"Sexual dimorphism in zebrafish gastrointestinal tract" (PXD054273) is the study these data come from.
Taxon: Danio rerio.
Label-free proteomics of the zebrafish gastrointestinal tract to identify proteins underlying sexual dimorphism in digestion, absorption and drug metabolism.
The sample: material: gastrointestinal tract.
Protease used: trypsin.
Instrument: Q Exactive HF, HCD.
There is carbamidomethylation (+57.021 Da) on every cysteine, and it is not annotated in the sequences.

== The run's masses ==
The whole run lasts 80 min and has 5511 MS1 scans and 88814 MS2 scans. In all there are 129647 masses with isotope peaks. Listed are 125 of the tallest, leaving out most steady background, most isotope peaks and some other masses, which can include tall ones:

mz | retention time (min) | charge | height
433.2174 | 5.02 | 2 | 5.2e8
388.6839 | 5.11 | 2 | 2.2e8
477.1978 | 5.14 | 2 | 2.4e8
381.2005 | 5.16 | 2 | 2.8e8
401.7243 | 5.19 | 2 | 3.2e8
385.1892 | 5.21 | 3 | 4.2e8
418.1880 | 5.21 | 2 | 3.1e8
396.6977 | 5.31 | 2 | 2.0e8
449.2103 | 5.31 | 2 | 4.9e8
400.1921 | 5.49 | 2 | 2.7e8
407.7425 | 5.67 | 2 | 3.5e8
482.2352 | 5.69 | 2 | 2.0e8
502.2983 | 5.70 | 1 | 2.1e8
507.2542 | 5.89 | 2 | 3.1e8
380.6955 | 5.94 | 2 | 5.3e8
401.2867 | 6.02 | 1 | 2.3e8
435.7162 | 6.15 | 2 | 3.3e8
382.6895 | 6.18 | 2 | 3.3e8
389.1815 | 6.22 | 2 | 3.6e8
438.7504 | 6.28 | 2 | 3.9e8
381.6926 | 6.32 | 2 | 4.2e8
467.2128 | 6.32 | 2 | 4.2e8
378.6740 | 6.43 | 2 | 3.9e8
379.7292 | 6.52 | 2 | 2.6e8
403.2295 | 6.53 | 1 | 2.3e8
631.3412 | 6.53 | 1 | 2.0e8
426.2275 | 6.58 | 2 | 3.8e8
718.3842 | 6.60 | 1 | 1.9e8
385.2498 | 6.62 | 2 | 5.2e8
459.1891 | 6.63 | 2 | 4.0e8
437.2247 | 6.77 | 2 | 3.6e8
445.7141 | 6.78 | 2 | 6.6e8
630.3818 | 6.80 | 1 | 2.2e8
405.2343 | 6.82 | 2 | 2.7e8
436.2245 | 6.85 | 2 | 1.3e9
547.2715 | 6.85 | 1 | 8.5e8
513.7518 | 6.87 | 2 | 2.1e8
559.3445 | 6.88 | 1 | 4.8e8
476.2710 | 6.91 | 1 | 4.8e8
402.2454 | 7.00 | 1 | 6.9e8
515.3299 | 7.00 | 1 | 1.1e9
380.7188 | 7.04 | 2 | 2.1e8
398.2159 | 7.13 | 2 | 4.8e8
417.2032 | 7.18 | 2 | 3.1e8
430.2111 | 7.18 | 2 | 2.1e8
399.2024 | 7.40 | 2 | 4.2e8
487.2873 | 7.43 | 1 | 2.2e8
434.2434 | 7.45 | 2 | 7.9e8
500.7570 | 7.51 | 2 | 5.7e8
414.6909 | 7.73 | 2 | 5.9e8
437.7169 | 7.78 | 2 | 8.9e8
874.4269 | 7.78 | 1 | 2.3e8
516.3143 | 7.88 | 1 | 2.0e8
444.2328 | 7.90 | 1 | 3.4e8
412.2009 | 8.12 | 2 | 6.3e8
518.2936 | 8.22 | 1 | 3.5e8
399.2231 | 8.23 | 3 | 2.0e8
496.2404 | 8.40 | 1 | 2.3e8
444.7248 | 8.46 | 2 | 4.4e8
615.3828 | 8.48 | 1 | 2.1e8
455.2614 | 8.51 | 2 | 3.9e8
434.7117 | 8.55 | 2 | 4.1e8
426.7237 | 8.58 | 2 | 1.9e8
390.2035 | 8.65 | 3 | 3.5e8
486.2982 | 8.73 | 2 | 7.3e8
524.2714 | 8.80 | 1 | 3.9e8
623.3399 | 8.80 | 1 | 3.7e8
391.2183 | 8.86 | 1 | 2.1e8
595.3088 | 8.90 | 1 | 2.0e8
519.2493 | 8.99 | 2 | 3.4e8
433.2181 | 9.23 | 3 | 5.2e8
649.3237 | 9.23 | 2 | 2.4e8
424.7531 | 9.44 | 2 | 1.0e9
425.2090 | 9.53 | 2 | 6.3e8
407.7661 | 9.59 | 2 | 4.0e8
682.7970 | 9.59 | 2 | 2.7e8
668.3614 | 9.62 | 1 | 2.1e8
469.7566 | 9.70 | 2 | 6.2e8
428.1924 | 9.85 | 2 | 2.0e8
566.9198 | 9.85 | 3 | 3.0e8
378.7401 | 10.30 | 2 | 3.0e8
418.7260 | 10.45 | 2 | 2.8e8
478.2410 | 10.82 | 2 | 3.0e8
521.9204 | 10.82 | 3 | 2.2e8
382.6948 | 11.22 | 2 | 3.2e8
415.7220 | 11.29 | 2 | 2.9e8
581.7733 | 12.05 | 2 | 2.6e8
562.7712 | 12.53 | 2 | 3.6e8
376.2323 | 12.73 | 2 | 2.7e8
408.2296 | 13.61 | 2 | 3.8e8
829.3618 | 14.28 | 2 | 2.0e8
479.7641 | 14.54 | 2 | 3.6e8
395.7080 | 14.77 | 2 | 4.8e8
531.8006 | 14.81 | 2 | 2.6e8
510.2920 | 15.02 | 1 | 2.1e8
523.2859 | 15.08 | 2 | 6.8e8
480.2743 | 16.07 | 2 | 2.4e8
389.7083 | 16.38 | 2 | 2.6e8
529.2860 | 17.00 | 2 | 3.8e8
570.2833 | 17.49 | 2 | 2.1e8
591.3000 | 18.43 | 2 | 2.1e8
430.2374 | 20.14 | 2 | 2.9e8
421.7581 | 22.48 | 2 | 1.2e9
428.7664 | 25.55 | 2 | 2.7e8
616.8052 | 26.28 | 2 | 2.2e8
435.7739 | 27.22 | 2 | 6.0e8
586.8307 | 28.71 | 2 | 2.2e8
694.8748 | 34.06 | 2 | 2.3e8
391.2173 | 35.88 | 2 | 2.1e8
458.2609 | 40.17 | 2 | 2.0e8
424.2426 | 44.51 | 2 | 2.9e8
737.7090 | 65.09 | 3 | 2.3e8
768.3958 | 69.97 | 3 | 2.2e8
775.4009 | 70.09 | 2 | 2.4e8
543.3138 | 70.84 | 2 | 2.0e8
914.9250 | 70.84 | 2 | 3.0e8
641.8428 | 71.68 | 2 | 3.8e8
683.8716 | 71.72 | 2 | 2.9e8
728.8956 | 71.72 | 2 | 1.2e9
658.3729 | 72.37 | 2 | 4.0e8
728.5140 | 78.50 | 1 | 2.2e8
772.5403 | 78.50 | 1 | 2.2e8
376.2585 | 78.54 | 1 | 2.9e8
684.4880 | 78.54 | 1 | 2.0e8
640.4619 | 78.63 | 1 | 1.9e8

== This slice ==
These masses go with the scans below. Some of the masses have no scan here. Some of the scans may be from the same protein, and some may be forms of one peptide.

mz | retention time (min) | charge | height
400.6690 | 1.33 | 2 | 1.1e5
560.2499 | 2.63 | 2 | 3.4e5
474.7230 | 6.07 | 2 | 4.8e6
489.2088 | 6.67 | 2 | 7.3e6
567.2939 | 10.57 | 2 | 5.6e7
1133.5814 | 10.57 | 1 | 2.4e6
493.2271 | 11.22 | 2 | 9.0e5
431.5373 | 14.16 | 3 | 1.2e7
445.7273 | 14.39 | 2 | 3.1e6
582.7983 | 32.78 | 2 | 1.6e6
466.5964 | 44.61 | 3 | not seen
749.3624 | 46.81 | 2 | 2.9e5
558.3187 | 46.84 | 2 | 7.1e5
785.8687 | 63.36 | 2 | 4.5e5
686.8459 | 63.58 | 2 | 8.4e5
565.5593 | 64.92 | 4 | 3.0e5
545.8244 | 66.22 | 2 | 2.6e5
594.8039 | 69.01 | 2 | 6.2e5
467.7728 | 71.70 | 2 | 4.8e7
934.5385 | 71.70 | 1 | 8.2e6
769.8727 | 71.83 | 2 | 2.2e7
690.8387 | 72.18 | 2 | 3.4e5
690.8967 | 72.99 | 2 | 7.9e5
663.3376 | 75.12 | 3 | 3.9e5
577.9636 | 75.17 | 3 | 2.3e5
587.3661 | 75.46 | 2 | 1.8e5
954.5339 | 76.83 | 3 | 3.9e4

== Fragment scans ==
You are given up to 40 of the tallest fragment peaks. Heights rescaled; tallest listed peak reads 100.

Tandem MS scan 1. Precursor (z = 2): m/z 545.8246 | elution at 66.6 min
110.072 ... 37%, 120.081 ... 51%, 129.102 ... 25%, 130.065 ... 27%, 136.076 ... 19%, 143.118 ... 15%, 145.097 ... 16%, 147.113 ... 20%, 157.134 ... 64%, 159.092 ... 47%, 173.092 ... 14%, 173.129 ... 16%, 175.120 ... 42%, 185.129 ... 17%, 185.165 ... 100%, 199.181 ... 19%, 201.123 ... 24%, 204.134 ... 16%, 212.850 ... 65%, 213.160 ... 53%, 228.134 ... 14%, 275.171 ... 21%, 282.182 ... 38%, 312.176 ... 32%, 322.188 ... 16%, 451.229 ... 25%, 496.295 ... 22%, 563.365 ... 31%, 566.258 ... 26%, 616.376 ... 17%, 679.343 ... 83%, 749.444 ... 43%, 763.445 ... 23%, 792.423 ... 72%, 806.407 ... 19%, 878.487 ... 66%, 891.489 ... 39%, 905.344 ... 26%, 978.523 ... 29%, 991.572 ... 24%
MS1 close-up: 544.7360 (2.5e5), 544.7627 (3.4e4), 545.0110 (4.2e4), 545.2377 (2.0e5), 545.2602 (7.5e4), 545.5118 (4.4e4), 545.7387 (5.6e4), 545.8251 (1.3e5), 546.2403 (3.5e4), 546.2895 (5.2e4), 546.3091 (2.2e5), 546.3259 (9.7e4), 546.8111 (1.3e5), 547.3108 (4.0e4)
Top candidate: VLEWIFKR (99%)
Fragment assignments: y1 at 175.120; y4 at 563.365; y5 at 749.444; y6 at 878.487; y7 at 991.572; y7++ at 496.295; b2 at 213.160; a2 at 185.165; F immonium at 120.081; W immonium at 159.092
Likely interfering peptide: LSVIIDEFR (2+), giving b2 at 201.123; y2 at 322.188; y3 at 451.229; y4 at 566.258; y5 at 679.343; y6 at 792.423; y7 at 891.489; y8 at 978.523

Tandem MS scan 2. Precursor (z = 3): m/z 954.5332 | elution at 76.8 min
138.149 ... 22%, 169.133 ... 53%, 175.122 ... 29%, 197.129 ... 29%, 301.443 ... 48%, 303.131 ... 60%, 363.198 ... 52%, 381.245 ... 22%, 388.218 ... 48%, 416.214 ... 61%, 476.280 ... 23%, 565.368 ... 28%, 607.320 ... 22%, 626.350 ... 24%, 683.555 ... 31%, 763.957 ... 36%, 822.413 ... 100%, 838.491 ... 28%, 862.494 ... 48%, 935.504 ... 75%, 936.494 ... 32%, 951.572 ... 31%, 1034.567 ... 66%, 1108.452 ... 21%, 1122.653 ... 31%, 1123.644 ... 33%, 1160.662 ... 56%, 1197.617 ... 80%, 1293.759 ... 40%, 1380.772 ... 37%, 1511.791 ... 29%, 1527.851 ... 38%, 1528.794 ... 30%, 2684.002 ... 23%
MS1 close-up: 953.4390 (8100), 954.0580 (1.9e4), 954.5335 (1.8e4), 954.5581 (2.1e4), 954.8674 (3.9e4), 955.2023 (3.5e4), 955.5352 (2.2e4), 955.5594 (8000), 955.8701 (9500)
Top candidate: TSNIPIILQSALVSNLYVISQMLSTR (99%)
Fragment assignments: y1 at 175.122; y3 at 363.198; y4 at 476.280; y5 at 607.320; y7 at 822.413; y8 at 935.504; y9 at 1034.567; y10 at 1197.617; y13 at 1511.791; y25++ at 1380.772; b3 at 303.131; b4 at 416.214; b6 at 626.350; a4 at 388.218; int. PIILQ at 565.368

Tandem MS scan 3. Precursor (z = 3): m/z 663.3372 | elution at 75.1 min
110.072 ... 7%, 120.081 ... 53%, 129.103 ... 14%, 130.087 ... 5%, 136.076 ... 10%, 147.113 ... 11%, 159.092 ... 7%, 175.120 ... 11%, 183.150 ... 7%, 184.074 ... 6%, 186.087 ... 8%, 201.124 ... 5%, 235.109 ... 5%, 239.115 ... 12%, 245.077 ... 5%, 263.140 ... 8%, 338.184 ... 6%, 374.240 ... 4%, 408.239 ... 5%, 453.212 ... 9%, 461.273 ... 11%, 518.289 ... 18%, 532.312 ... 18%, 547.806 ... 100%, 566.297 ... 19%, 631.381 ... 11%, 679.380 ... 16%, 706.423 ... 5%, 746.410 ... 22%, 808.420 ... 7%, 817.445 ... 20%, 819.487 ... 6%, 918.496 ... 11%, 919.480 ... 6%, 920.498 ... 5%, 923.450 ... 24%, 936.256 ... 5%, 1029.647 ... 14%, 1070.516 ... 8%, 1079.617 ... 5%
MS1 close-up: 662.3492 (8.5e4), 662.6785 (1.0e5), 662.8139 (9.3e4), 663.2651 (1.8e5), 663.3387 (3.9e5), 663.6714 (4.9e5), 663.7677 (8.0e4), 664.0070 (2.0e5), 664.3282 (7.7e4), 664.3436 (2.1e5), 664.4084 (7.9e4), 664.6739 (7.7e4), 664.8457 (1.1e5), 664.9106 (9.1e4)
Top candidate: THVDILEDFTADVASNLK (99%)
Fragment assignments: y1 at 147.113; y3 at 374.240; y4 at 461.273; y5 at 532.312; y6 at 631.381; y7 at 746.410; y8 at 817.445; y9 at 918.496; b2 at 239.115; b3 at 338.184; b4 at 453.212; b5 at 566.297; b6 at 679.380; b7 at 808.420; b8 at 923.450; b9 at 1070.516; y1-H2O at 129.103; y1-NH3 at 130.087; int. ED at 245.077; H immonium at 110.072; F immonium at 120.081

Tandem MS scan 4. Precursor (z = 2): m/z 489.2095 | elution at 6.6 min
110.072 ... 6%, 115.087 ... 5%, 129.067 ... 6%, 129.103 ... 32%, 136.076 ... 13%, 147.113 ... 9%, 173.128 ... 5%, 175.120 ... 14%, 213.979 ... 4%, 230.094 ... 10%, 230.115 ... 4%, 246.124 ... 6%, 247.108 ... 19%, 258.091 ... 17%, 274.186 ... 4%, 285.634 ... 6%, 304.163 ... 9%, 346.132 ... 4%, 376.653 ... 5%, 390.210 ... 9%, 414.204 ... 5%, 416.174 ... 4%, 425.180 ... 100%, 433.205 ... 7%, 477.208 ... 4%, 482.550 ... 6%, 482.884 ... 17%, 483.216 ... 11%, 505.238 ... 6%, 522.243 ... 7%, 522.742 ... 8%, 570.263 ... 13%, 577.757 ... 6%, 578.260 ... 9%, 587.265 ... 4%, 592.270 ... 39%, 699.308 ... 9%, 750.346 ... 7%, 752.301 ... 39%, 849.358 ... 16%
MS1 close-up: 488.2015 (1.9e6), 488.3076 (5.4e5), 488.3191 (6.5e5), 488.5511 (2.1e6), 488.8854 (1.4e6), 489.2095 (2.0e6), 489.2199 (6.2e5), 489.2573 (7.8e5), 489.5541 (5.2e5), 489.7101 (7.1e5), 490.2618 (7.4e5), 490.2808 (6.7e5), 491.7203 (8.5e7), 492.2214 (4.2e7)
Top candidate: GAPCSDASGR (99%)
Fragment assignments: y1 at 175.120; y4 at 390.210; y5 at 505.238; y6 at 592.270; y7 at 752.301; y7++ at 376.653; y8 at 849.358; y8++ at 425.180; b2 at 129.067; y8-H2O++ at 416.174; int. PC at 258.091

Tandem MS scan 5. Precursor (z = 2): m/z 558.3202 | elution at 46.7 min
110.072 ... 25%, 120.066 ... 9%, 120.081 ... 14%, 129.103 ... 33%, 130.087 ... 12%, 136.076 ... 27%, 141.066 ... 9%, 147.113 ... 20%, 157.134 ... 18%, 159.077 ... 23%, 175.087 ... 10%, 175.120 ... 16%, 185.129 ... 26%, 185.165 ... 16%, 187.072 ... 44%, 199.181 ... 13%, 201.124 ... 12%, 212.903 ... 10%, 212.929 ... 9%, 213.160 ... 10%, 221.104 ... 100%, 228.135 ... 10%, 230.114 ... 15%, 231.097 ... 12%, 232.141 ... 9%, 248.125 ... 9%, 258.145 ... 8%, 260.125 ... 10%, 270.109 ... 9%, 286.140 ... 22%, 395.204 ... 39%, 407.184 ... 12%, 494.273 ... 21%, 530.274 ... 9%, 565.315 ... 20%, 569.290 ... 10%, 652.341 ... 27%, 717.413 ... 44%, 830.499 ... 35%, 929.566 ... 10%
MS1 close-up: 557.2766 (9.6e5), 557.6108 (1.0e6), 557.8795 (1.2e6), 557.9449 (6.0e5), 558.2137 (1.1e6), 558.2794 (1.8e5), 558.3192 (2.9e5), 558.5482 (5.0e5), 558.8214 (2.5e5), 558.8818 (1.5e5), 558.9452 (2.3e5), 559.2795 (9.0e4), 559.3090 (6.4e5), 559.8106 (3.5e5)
Top candidate: GEVLSQELLK (90%)
Fragment assignments: y1 at 147.113; y6 at 717.413; y7 at 830.499; y8 at 929.566; b2 at 187.072; b3 at 286.140; y1-H2O at 129.103; y1-NH3 at 130.087; a2 at 159.077; a3 at 258.145

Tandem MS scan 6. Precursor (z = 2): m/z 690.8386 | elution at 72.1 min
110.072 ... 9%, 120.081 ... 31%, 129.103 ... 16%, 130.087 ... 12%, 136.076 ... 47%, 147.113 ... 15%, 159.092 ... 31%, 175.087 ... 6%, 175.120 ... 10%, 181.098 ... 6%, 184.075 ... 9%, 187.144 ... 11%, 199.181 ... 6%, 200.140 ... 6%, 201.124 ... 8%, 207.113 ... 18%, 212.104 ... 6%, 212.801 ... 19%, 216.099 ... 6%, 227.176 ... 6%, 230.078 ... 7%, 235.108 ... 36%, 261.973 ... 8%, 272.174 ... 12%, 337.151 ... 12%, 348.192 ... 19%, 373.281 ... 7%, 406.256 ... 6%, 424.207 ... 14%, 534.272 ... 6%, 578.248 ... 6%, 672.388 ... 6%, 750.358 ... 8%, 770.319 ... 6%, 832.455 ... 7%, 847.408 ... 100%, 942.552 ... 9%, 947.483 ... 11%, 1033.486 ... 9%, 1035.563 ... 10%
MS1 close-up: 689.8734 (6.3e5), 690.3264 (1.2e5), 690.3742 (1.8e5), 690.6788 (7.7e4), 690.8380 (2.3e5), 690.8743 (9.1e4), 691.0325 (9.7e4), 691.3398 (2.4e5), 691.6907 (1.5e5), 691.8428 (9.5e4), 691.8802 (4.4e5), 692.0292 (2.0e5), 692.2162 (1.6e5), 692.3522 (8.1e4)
Top candidate: SFLWPGFGENAR (85%)
Fragment assignments: y1 at 175.120; y7 at 750.358; y8 at 847.408; y8++ at 424.207; y9 at 1033.486; b2 at 235.108; b3 at 348.192; b4 at 534.272; a2 at 207.113; F immonium at 120.081; W immonium at 159.092

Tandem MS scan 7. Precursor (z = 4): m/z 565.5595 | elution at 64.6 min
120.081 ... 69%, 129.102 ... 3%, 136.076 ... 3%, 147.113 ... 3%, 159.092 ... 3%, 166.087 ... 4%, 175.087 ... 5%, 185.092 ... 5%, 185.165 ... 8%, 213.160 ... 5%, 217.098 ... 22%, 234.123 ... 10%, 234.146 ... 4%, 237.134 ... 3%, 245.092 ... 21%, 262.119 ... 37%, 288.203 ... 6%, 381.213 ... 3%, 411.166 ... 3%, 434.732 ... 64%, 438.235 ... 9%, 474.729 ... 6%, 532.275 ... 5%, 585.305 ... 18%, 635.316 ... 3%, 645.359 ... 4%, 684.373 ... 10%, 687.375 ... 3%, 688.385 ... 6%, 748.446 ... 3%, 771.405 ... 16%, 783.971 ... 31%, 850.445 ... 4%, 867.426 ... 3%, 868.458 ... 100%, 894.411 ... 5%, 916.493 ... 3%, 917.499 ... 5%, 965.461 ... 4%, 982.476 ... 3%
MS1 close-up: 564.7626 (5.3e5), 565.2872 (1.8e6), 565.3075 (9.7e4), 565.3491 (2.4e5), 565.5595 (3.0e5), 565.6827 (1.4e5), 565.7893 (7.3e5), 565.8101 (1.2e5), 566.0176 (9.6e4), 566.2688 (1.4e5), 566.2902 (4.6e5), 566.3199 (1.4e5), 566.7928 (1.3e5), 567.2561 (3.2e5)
Top candidate: VHTVVISVQHSPDITLEDIR with an M+1 precursor (45%)
Fragment assignments: y2 at 288.203; y4 at 532.275; y5 at 645.359; b2 at 237.134

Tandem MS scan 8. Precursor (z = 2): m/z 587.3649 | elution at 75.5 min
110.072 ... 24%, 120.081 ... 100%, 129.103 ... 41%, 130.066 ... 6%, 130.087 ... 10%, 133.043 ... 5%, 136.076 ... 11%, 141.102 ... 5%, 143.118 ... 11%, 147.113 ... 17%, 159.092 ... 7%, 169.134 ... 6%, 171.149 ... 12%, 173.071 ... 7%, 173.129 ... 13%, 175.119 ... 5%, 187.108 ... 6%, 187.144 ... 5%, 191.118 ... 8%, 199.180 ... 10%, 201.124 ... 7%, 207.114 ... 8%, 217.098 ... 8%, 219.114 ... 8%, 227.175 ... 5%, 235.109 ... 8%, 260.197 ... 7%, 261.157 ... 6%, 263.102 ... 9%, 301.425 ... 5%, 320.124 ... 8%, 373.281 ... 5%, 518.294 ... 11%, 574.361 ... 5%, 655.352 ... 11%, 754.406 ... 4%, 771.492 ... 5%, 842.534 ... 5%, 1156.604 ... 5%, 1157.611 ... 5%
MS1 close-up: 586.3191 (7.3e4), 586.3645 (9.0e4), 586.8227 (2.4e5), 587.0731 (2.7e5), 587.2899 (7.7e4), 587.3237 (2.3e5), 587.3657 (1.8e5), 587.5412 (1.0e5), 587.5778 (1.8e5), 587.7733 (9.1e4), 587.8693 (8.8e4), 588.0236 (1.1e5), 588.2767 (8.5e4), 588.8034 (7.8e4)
Top candidate: FALAVLEGLIK (99%)
Fragment assignments: y1 at 147.113; y2 at 260.197; y3 at 373.281; y7 at 771.492; y8 at 842.534; b2 at 219.114; y1-H2O at 129.103; y1-NH3 at 130.087; a2 at 191.118; F immonium at 120.081

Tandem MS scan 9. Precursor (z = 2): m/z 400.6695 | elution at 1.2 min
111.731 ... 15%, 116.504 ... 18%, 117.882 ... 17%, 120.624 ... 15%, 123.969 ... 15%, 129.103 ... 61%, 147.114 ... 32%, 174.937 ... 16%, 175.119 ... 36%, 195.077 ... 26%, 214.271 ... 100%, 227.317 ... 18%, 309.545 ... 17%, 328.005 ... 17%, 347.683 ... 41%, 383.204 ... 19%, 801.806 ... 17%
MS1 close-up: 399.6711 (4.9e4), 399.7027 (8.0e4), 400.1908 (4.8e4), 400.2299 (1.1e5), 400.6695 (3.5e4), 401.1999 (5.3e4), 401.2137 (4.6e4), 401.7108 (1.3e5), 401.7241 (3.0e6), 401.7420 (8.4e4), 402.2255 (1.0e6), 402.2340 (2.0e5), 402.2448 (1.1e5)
Top candidate: no confident match

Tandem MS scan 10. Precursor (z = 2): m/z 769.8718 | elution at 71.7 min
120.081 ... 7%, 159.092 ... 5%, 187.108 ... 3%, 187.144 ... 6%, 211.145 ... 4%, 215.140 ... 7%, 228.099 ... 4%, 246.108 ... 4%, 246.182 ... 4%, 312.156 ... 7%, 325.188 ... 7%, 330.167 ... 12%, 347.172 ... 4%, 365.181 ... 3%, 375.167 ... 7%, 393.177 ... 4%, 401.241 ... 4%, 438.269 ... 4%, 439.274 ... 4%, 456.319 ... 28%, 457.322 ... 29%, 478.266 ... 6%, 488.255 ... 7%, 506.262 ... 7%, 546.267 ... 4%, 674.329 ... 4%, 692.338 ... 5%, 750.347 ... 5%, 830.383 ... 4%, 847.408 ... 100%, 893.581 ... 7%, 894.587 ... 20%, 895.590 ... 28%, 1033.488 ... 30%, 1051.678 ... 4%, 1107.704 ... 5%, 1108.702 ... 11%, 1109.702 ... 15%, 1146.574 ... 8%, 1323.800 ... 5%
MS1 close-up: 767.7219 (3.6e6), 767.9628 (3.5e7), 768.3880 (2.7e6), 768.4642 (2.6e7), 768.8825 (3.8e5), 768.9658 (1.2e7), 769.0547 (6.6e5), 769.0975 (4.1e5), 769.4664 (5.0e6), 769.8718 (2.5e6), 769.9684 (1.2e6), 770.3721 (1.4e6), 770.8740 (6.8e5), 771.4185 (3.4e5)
Compared with scan 6, the neutral mass is about 158.07 Da heavier. The peaks in common include that scan's y7, y8 and y9. Moved by the same mass: that scan's b2 to 393.177 (b4 here), b3 to 506.262 (b5 here), b4 to 692.338 (b6 here).
Top candidate: TGSFLWPGFGENAR (90%)
Fragment assignments: y5 at 546.267; y7 at 750.347; y8 at 847.408; y9 at 1033.488; y10 at 1146.574; b3 at 246.108; b4 at 393.177; b5 at 506.262; b6 at 692.338; y8-NH3 at 830.383; b3-H2O at 228.099; b4-H2O at 375.167; b5-H2O at 488.255; b6-H2O at 674.329; a4 at 365.181; a5 at 478.266; F immonium at 120.081; W immonium at 159.092

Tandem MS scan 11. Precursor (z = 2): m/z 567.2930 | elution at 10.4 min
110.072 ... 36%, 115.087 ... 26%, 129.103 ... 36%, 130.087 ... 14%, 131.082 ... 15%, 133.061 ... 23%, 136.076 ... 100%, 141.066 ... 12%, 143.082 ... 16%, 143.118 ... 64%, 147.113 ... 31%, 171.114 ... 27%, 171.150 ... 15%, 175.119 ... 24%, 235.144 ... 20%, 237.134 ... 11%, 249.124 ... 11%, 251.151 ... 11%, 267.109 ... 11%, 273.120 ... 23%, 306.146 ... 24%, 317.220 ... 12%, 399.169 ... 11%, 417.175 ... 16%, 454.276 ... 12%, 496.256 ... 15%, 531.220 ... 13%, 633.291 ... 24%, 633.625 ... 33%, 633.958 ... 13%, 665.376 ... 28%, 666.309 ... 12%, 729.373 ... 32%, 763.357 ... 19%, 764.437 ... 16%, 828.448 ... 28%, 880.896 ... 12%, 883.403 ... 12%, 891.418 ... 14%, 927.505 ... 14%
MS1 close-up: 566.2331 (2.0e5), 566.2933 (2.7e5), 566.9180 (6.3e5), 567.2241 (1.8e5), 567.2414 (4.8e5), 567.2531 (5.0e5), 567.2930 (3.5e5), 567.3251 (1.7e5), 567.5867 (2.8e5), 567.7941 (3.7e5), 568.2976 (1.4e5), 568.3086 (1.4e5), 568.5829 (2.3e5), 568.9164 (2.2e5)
Top candidate: AAYVM(+15.99)QHGLK (99%)
Fragment assignments: y1 at 147.113; y3 at 317.220; y4 at 454.276; y6 at 729.373; y7 at 828.448; y8++ at 496.256; b2 at 143.082; b3 at 306.146; y1-H2O at 129.103; y1-NH3 at 130.087; y6-CH4SO at 665.376; y8-CH4SO at 927.505; a2 at 115.087; H immonium at 110.072; Y immonium at 136.076

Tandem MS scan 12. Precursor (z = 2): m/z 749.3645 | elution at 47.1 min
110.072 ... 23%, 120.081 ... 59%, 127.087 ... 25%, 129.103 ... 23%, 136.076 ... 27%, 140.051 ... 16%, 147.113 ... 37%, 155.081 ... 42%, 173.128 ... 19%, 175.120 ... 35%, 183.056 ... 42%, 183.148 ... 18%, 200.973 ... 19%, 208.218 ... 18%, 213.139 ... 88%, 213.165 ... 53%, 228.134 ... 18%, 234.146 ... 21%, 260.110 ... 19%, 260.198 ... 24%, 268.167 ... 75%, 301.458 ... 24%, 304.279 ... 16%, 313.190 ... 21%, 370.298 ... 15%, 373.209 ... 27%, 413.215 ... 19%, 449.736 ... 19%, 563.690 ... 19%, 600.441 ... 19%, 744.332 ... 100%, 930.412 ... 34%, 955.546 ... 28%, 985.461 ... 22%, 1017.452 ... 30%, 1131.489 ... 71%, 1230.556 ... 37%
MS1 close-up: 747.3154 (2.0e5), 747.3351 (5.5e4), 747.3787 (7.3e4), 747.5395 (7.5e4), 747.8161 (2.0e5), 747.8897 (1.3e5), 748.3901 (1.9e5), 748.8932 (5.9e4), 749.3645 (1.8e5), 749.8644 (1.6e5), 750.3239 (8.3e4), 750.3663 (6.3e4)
Top candidate: GPLVNSWPCNPEK (99%)
Fragment assignments: y1 at 147.113; y3 at 373.209; y6 at 744.332; y7 at 930.412; y8 at 1017.452; y9 at 1131.489; y10 at 1230.556; b2 at 155.081; b3 at 268.167; y1-H2O at 129.103; a2 at 127.087

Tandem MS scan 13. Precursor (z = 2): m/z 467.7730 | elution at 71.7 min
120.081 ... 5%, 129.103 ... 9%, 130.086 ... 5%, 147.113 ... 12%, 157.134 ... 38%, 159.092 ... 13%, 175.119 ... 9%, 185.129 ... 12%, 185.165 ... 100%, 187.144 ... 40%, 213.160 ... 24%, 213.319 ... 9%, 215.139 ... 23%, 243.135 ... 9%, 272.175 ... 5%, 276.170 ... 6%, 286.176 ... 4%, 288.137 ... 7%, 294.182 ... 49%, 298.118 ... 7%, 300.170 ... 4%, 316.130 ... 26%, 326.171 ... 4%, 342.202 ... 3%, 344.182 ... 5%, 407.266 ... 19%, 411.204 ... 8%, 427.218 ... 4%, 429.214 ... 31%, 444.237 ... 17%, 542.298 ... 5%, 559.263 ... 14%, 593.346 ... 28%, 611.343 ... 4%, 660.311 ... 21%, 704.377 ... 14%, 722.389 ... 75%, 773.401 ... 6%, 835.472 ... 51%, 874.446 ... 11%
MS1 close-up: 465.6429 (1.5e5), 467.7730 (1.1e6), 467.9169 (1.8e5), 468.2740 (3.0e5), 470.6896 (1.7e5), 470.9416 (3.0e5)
Relative to scan 1, this peptide measures about 156.10 Da lighter. Recurring here: that scan's b2. Moved by the same mass: scan 1's y4 to 407.266 (y3 here), y5 to 593.346 (y4 here), y6 to 722.389 (y5 here), y7 to 835.472 (y6 here).
Top candidate: VLEWIFK (99%)
Fragment assignments: y1 at 147.113; y2 at 294.182; y3 at 407.266; y4 at 593.346; y5 at 722.389; y6 at 835.472; b2 at 213.160; b3 at 342.202; y1-H2O at 129.103; y1-NH3 at 130.086; y2-H2O at 276.170; y5-H2O at 704.377; a2 at 185.165; int. LE-CO at 215.139; int. LE at 243.135; int. WI-CO at 272.175; int. EW-CO at 288.137; int. EW-H2O at 298.118; int. WI at 300.170; int. EW at 316.130; int. LEW-H2O at 411.204; int. LEW at 429.214; int. LEWI at 542.298; F immonium at 120.081; W immonium at 159.092

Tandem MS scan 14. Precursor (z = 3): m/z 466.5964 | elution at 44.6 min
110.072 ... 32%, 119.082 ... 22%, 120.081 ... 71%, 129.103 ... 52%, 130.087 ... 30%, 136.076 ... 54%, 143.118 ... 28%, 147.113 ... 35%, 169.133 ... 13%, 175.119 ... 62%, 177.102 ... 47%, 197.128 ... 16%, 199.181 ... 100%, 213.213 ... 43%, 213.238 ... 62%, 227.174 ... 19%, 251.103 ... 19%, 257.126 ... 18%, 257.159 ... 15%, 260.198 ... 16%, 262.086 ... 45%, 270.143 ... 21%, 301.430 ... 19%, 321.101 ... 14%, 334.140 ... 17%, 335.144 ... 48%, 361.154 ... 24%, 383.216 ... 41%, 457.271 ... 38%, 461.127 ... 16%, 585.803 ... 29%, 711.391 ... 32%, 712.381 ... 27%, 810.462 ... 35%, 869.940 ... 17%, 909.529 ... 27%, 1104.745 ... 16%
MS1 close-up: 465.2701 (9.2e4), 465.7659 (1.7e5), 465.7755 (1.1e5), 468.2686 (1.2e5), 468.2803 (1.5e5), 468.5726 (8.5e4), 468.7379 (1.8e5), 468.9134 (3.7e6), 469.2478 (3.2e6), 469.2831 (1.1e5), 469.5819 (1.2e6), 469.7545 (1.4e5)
Top candidate: LITCVVTNIAHR with an M+1 precursor (99%)
Fragment assignments: y1 at 175.119; y3 at 383.216; y6 at 711.391; y7 at 810.462; y8 at 909.529; y10++ at 585.803; b2 at 227.174; a2 at 199.181; int. TCV at 361.154; H immonium at 110.072

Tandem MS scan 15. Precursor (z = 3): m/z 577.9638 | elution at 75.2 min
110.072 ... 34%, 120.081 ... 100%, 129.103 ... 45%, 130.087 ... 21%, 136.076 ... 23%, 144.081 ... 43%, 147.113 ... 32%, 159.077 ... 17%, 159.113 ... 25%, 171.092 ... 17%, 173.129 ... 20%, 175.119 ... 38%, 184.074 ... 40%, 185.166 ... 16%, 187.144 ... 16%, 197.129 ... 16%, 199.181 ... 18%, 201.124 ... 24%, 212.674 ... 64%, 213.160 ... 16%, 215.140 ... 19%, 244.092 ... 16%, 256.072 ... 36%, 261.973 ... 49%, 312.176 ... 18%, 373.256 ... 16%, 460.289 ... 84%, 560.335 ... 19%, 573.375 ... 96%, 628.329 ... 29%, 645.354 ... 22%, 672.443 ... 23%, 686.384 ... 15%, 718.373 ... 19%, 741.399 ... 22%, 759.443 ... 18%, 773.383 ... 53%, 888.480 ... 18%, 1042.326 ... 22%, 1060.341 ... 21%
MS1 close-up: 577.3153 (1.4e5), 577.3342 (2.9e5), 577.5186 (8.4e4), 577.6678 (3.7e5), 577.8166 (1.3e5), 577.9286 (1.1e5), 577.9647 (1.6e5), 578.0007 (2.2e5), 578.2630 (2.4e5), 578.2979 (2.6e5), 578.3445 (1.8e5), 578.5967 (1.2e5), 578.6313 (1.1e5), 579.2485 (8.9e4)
Top candidate: EASTVLDQFLCHIAK (90%)
Fragment assignments: y1 at 147.113; y5 at 628.329; y6 at 741.399; y7 at 888.480; y1-H2O at 129.103; y1-NH3 at 130.087; y2-NH3 at 201.124; H immonium at 110.072; F immonium at 120.081

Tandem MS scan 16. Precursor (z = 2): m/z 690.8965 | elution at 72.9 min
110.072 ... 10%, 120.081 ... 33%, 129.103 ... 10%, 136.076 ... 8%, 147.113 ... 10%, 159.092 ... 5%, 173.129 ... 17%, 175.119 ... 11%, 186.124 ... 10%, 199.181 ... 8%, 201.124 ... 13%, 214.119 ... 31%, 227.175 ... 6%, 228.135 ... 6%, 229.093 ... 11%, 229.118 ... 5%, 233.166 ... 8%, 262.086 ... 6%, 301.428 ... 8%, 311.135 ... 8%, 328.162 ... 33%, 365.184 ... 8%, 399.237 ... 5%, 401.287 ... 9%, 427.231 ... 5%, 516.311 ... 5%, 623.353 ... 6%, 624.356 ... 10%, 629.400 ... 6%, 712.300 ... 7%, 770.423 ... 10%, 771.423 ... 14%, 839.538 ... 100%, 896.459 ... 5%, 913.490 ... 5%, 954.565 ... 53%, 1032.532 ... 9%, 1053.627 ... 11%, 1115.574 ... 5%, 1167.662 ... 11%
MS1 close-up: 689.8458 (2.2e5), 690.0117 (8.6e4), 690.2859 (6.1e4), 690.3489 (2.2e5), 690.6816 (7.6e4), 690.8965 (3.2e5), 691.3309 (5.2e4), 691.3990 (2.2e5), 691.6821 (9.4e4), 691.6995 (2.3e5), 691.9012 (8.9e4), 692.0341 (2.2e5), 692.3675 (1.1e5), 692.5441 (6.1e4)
Top candidate: VNNVDPILDILR (99%)
Fragment assignments: y1 at 175.119; y3 at 401.287; y4 at 516.311; y5 at 629.400; y7 at 839.538; y8 at 954.565; y9 at 1053.627; y10 at 1167.662; b2 at 214.119; b3 at 328.162; b4 at 427.231; b3-NH3 at 311.135; a2 at 186.124; a4 at 399.237; int. IL-CO at 199.181; int. LD-CO at 201.124; int. IL at 227.175; int. NN at 229.093; int. LD at 229.118

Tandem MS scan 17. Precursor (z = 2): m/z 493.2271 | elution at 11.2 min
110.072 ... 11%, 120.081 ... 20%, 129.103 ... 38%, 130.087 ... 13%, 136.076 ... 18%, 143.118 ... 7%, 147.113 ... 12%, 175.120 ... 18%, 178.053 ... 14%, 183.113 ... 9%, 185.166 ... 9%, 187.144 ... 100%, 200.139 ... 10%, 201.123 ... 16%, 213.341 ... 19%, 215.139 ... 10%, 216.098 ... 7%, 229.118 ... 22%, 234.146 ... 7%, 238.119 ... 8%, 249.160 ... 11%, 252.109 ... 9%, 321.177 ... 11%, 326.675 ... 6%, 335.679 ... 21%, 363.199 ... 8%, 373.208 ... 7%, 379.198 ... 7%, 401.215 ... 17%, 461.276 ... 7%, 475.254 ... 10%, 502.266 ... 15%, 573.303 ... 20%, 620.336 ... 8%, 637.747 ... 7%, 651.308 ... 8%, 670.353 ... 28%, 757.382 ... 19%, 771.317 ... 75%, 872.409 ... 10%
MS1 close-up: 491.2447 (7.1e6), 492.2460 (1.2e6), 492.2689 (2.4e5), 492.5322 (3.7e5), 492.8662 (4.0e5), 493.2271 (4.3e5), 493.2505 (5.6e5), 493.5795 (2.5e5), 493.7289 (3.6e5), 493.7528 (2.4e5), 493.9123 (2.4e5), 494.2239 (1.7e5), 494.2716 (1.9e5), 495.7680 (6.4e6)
Top candidate: TIGYDDSSK (99%)
Fragment assignments: y1 at 147.113; y2 at 234.146; y3 at 321.177; y7 at 771.317; b2 at 215.139; y1-H2O at 129.103; y1-NH3 at 130.087; a2 at 187.144; Y immonium at 136.076
Likely interfering peptide: LDSPATPER (2+), giving y1 at 175.120; b2 at 229.118; y3 at 401.215; y4 at 502.266; y5 at 573.303; y6 at 670.353; y7 at 757.382; y8 at 872.409

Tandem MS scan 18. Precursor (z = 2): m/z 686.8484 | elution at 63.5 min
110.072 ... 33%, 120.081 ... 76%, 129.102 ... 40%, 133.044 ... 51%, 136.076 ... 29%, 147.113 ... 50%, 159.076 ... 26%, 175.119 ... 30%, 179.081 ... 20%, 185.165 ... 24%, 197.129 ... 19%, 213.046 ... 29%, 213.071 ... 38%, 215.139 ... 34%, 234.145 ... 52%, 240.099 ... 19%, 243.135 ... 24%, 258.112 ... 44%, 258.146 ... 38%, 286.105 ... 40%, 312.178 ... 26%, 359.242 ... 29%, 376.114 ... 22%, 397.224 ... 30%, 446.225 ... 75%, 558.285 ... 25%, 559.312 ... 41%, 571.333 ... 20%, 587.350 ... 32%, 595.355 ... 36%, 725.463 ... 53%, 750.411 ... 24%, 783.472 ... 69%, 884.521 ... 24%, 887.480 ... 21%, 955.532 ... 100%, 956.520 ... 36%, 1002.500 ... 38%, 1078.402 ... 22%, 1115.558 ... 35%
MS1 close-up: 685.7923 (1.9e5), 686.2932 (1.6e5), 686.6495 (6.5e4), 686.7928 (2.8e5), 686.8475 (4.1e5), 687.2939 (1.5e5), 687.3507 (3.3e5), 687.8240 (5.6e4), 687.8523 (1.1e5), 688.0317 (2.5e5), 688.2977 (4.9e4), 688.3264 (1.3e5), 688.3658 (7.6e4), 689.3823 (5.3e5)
Top candidate: TGVCPWILPDSK (99%)
Fragment assignments: y1 at 147.113; y2 at 234.145; y4 at 446.225; y5 at 559.312; y8 at 955.532; y9 at 1115.558; y9++ at 558.285; b2 at 159.076; b3 at 258.146; y1-H2O at 129.102; int. PWI at 397.224; C(cam) immonium at 133.044

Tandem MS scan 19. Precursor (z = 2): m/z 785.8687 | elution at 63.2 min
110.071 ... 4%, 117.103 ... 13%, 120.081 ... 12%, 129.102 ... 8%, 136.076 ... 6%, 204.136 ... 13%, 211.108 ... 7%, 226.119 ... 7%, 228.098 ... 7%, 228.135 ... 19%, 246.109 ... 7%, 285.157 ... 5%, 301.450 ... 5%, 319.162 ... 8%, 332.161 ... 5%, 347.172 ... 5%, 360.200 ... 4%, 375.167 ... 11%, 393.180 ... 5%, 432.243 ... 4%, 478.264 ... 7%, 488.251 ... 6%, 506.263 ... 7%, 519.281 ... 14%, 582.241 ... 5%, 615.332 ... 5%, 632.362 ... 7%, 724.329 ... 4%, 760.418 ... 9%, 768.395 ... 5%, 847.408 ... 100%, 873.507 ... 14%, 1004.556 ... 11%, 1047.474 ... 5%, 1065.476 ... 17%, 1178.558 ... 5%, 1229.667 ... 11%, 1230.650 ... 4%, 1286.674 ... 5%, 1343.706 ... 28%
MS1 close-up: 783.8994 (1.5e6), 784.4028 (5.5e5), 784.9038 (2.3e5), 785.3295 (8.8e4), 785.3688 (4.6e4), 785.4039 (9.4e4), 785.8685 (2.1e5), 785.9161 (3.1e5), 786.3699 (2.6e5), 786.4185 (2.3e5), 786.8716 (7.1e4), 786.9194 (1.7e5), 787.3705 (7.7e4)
Top candidate: TGSFLW(+31.99)PGFGENAR (40%)
Fragment assignments: y3 at 360.200; y8 at 847.408; y9 at 1065.476; y10 at 1178.558; b3 at 246.109; b4 at 393.180; b5 at 506.263; b6 at 724.329; y9-H2O at 1047.474; b3-H2O at 228.098; b4-H2O at 375.167; b5-H2O at 488.251; a5 at 478.264; int. LW(+31.99) at 332.161; F immonium at 120.081

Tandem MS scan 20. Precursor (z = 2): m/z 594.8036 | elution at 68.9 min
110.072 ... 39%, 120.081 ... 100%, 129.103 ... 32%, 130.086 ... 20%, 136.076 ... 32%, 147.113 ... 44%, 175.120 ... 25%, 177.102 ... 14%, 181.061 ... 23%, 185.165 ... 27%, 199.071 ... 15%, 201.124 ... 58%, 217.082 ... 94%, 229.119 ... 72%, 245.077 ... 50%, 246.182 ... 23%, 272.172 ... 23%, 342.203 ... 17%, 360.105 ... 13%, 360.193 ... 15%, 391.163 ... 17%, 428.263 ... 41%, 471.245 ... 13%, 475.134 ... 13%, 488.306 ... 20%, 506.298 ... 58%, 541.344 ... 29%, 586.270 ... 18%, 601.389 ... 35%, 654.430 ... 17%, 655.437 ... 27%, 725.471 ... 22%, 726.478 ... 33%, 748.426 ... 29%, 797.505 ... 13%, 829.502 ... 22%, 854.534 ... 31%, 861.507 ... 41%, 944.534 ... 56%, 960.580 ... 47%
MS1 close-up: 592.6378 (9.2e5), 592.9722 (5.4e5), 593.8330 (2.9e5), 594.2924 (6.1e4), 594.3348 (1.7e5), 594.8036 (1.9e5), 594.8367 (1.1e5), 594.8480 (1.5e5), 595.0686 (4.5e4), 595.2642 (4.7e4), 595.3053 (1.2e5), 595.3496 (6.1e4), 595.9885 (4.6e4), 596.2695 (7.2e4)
Top candidate: DEDDLLEIVK (99%)
Fragment assignments: y1 at 147.113; y2 at 246.182; y4 at 488.306; y5 at 601.389; y7 at 829.502; y8 at 944.534; b2 at 245.077; b3 at 360.105; b4 at 475.134; y1-H2O at 129.103; y1-NH3 at 130.086; a2 at 217.082; int. DLL at 342.203; int. DLLE at 471.245

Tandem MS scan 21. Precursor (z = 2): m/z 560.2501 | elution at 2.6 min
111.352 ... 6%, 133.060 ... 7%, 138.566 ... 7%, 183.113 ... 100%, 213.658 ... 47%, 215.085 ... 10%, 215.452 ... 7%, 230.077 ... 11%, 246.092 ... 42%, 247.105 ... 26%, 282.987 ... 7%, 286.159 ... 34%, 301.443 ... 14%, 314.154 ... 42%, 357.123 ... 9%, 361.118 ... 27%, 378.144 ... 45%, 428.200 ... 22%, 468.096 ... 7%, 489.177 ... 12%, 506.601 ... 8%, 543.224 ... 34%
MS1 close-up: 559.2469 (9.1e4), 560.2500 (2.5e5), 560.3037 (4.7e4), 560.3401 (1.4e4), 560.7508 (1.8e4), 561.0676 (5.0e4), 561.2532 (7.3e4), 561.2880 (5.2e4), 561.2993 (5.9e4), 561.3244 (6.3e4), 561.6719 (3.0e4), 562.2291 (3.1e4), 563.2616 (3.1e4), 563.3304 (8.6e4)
Top candidate: DNMGAMEPVR (90%)
Fragment assignments: b2 at 230.077; b3 at 361.118; b5 at 489.177

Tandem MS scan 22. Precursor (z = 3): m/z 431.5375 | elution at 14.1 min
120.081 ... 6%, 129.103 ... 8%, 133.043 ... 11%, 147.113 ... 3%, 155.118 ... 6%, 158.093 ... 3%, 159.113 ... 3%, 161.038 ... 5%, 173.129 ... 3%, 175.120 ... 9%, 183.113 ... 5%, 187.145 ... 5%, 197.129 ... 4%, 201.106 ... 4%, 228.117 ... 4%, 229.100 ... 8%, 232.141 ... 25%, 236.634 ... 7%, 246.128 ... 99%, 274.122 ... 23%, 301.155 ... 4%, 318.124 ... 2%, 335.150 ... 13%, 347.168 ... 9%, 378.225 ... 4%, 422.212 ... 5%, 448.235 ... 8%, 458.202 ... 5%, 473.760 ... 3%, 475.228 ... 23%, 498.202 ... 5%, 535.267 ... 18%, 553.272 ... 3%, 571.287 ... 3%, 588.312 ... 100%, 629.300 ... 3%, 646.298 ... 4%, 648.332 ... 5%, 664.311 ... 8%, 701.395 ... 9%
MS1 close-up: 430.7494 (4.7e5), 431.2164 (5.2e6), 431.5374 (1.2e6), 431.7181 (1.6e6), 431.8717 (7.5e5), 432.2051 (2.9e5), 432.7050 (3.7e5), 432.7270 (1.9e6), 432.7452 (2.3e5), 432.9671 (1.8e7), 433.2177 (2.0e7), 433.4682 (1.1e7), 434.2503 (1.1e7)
Top candidate: no peptide assigned

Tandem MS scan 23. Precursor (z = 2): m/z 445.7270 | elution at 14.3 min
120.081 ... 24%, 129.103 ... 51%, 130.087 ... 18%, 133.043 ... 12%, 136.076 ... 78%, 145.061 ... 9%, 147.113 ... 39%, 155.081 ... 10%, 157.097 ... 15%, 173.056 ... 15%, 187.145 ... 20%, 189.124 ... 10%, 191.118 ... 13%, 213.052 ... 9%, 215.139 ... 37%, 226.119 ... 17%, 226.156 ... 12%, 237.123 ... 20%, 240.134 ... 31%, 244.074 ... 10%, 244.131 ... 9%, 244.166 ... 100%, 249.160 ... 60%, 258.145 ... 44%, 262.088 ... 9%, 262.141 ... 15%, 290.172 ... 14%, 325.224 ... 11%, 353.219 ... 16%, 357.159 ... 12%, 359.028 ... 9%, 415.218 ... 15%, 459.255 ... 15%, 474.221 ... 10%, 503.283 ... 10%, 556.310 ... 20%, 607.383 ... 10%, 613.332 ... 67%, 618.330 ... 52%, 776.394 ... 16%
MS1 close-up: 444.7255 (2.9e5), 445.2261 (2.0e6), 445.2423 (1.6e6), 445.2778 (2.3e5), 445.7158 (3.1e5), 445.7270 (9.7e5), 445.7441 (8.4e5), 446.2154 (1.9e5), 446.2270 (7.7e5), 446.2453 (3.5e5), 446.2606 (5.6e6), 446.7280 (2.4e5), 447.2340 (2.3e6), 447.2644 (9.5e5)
Top candidate: DGVCTIPK with an M+1 precursor (99%)
Fragment assignments: y1 at 147.113; y2 at 244.166; y5 at 618.330; b2 at 173.056; y1-H2O at 129.103; y1-NH3 at 130.087; y2-H2O at 226.156; a2 at 145.061; a3 at 244.131; C(cam) immonium at 133.043

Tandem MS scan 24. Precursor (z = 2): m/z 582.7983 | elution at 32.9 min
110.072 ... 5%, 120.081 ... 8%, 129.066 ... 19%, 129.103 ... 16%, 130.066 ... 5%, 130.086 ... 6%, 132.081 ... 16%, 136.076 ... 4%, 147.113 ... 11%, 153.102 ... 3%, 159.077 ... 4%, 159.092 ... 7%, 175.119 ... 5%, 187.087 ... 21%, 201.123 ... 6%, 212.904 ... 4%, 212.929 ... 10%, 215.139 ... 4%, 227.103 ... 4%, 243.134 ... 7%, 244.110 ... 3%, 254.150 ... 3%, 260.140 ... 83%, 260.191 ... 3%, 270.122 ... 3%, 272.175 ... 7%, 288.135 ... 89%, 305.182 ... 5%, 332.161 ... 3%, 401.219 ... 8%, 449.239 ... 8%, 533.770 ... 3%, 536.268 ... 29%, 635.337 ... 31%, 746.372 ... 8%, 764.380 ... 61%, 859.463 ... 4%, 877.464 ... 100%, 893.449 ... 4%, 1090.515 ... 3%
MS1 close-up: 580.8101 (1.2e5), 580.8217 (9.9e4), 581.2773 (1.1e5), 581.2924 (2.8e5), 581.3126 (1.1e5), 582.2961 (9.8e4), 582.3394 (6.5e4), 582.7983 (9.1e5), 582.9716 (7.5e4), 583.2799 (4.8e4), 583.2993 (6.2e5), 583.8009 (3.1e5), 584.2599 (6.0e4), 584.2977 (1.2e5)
Top candidate: TWIEVSGSSAK (99%)
Fragment assignments: y1 at 147.113; y3 at 305.182; y5 at 449.239; y6 at 536.268; y7 at 635.337; y8 at 764.380; y9 at 877.464; b2 at 288.135; b3 at 401.219; y1-H2O at 129.103; y1-NH3 at 130.086; y2-NH3 at 201.123; y8-H2O at 746.372; b2-H2O at 270.122; a2 at 260.140; int. SA at 159.077; int. IE-CO at 215.139; int. IE at 243.134; W immonium at 159.092

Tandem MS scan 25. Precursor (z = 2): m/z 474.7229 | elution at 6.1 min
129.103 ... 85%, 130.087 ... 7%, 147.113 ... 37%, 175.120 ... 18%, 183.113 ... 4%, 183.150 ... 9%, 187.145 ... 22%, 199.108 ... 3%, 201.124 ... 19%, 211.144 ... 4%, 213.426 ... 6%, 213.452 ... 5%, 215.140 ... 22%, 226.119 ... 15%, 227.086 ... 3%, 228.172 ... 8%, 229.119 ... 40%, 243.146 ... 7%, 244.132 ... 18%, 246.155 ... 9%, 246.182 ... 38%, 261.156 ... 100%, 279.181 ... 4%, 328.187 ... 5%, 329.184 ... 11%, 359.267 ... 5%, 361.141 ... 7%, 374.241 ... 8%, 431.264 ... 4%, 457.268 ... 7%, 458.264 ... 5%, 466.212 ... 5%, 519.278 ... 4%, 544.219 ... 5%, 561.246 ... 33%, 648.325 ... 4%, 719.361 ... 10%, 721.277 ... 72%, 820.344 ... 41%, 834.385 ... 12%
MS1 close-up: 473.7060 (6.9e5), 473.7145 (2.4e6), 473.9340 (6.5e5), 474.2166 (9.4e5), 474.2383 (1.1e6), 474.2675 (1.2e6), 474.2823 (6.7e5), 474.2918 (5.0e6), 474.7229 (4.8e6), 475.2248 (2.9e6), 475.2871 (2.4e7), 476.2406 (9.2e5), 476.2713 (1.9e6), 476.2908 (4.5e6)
Top candidate: KVCPCER (98%)
Fragment assignments: y1 at 175.120; y4 at 561.246; y5 at 721.277; y5++ at 361.141; y6 at 820.344; b2 at 228.172; y4-NH3 at 544.219; b2-NH3 at 211.144; p-NH3++ at 466.212

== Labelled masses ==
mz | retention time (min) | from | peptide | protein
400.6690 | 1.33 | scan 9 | unlabelled | -
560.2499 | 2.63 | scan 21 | DNMGAMEPVR | mat2al
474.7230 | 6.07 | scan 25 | KVCPCER | ctbs
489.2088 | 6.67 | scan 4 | GAPCSDASGR | ctbs
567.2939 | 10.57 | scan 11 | AAYVM(+15.99)QHGLK | ctbs
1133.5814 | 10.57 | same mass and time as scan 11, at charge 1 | AAYVM(+15.99)QHGLK | ctbs
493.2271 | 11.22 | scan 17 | TIGYDDSSK | mat2al
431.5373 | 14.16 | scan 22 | unlabelled | -
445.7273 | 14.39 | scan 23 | DGVCTIPK with an M+1 precursor | ctbs
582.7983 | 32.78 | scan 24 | TWIEVSGSSAK | sec61al2 (or a close relative)
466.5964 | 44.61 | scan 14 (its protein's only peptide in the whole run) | LITCVVTNIAHR with an M+1 precursor | supt6h (rests on one peptide)
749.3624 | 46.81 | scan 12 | GPLVNSWPCNPEK | pck2
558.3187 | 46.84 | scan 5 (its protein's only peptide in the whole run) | GEVLSQELLK | Alpha-1,3-mannosyl-glycoprotein 4-beta-N-acetylglucosaminyltransferase B-like precursor (A0JMN5) (rests on one peptide)
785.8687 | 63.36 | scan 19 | TGSFLW(+31.99)PGFGENAR (only a guess) | pck2, if the peptide is right
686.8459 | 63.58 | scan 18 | TGVCPWILPDSK | mat2al
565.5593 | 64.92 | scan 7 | VHTVVISVQHSPDITLEDIR with an M+1 precursor (only a guess) | mat2al, if the peptide is right
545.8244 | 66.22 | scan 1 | VLEWIFKR | pck2
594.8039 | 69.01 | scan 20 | DEDDLLEIVK | mat2al
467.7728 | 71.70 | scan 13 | VLEWIFK | pck2
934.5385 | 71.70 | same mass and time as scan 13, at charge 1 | VLEWIFK | pck2
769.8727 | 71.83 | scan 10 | TGSFLWPGFGENAR | pck2
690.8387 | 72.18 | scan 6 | SFLWPGFGENAR | pck2
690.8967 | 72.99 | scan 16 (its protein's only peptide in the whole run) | VNNVDPILDILR | pycard (rests on one peptide)
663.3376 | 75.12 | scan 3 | THVDILEDFTADVASNLK | umps
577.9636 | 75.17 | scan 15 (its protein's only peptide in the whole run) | EASTVLDQFLCHIAK | ppp4r2b (rests on one peptide)
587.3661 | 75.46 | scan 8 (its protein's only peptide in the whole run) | FALAVLEGLIK | Flavin-containing monooxygenase (E7F2R0) (rests on one peptide)
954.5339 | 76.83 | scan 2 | TSNIPIILQSALVSNLYVISQMLSTR | sec61al2 (or a close relative)

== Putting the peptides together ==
- Scans 1, 6, 10, 12 and 13: 5 peptides of phosphoenolpyruvate carboxykinase (GTP) (pck2, Q6P3H6). These scans cover residues 214-226 and 533-554 of its 636 residues. Scan 19 may belong here too.
- Scans 2 and 24: 2 peptides of Protein transport protein Sec61 subunit alpha-like 2 (sec61al2, Q90YL4). These scans cover residues 286-311 and 378-388 of its 476 residues. Each could also come from a close relative.
- Scans 4, 11, 23 and 25: 4 peptides of Di-N-acetylchitobiase (ctbs, Q504D9). These scans cover residues 19-25, 246-253, 258-267 and 320-329 of its 361 residues.
- Scans 17, 18, 20 and 21: 4 peptides of S-adenosylmethionine synthase (mat2al, Q1RLT0). These scans cover residues 84-92, 165-176, 185-194 and 336-345 of its 390 residues. Scan 7 may belong here too.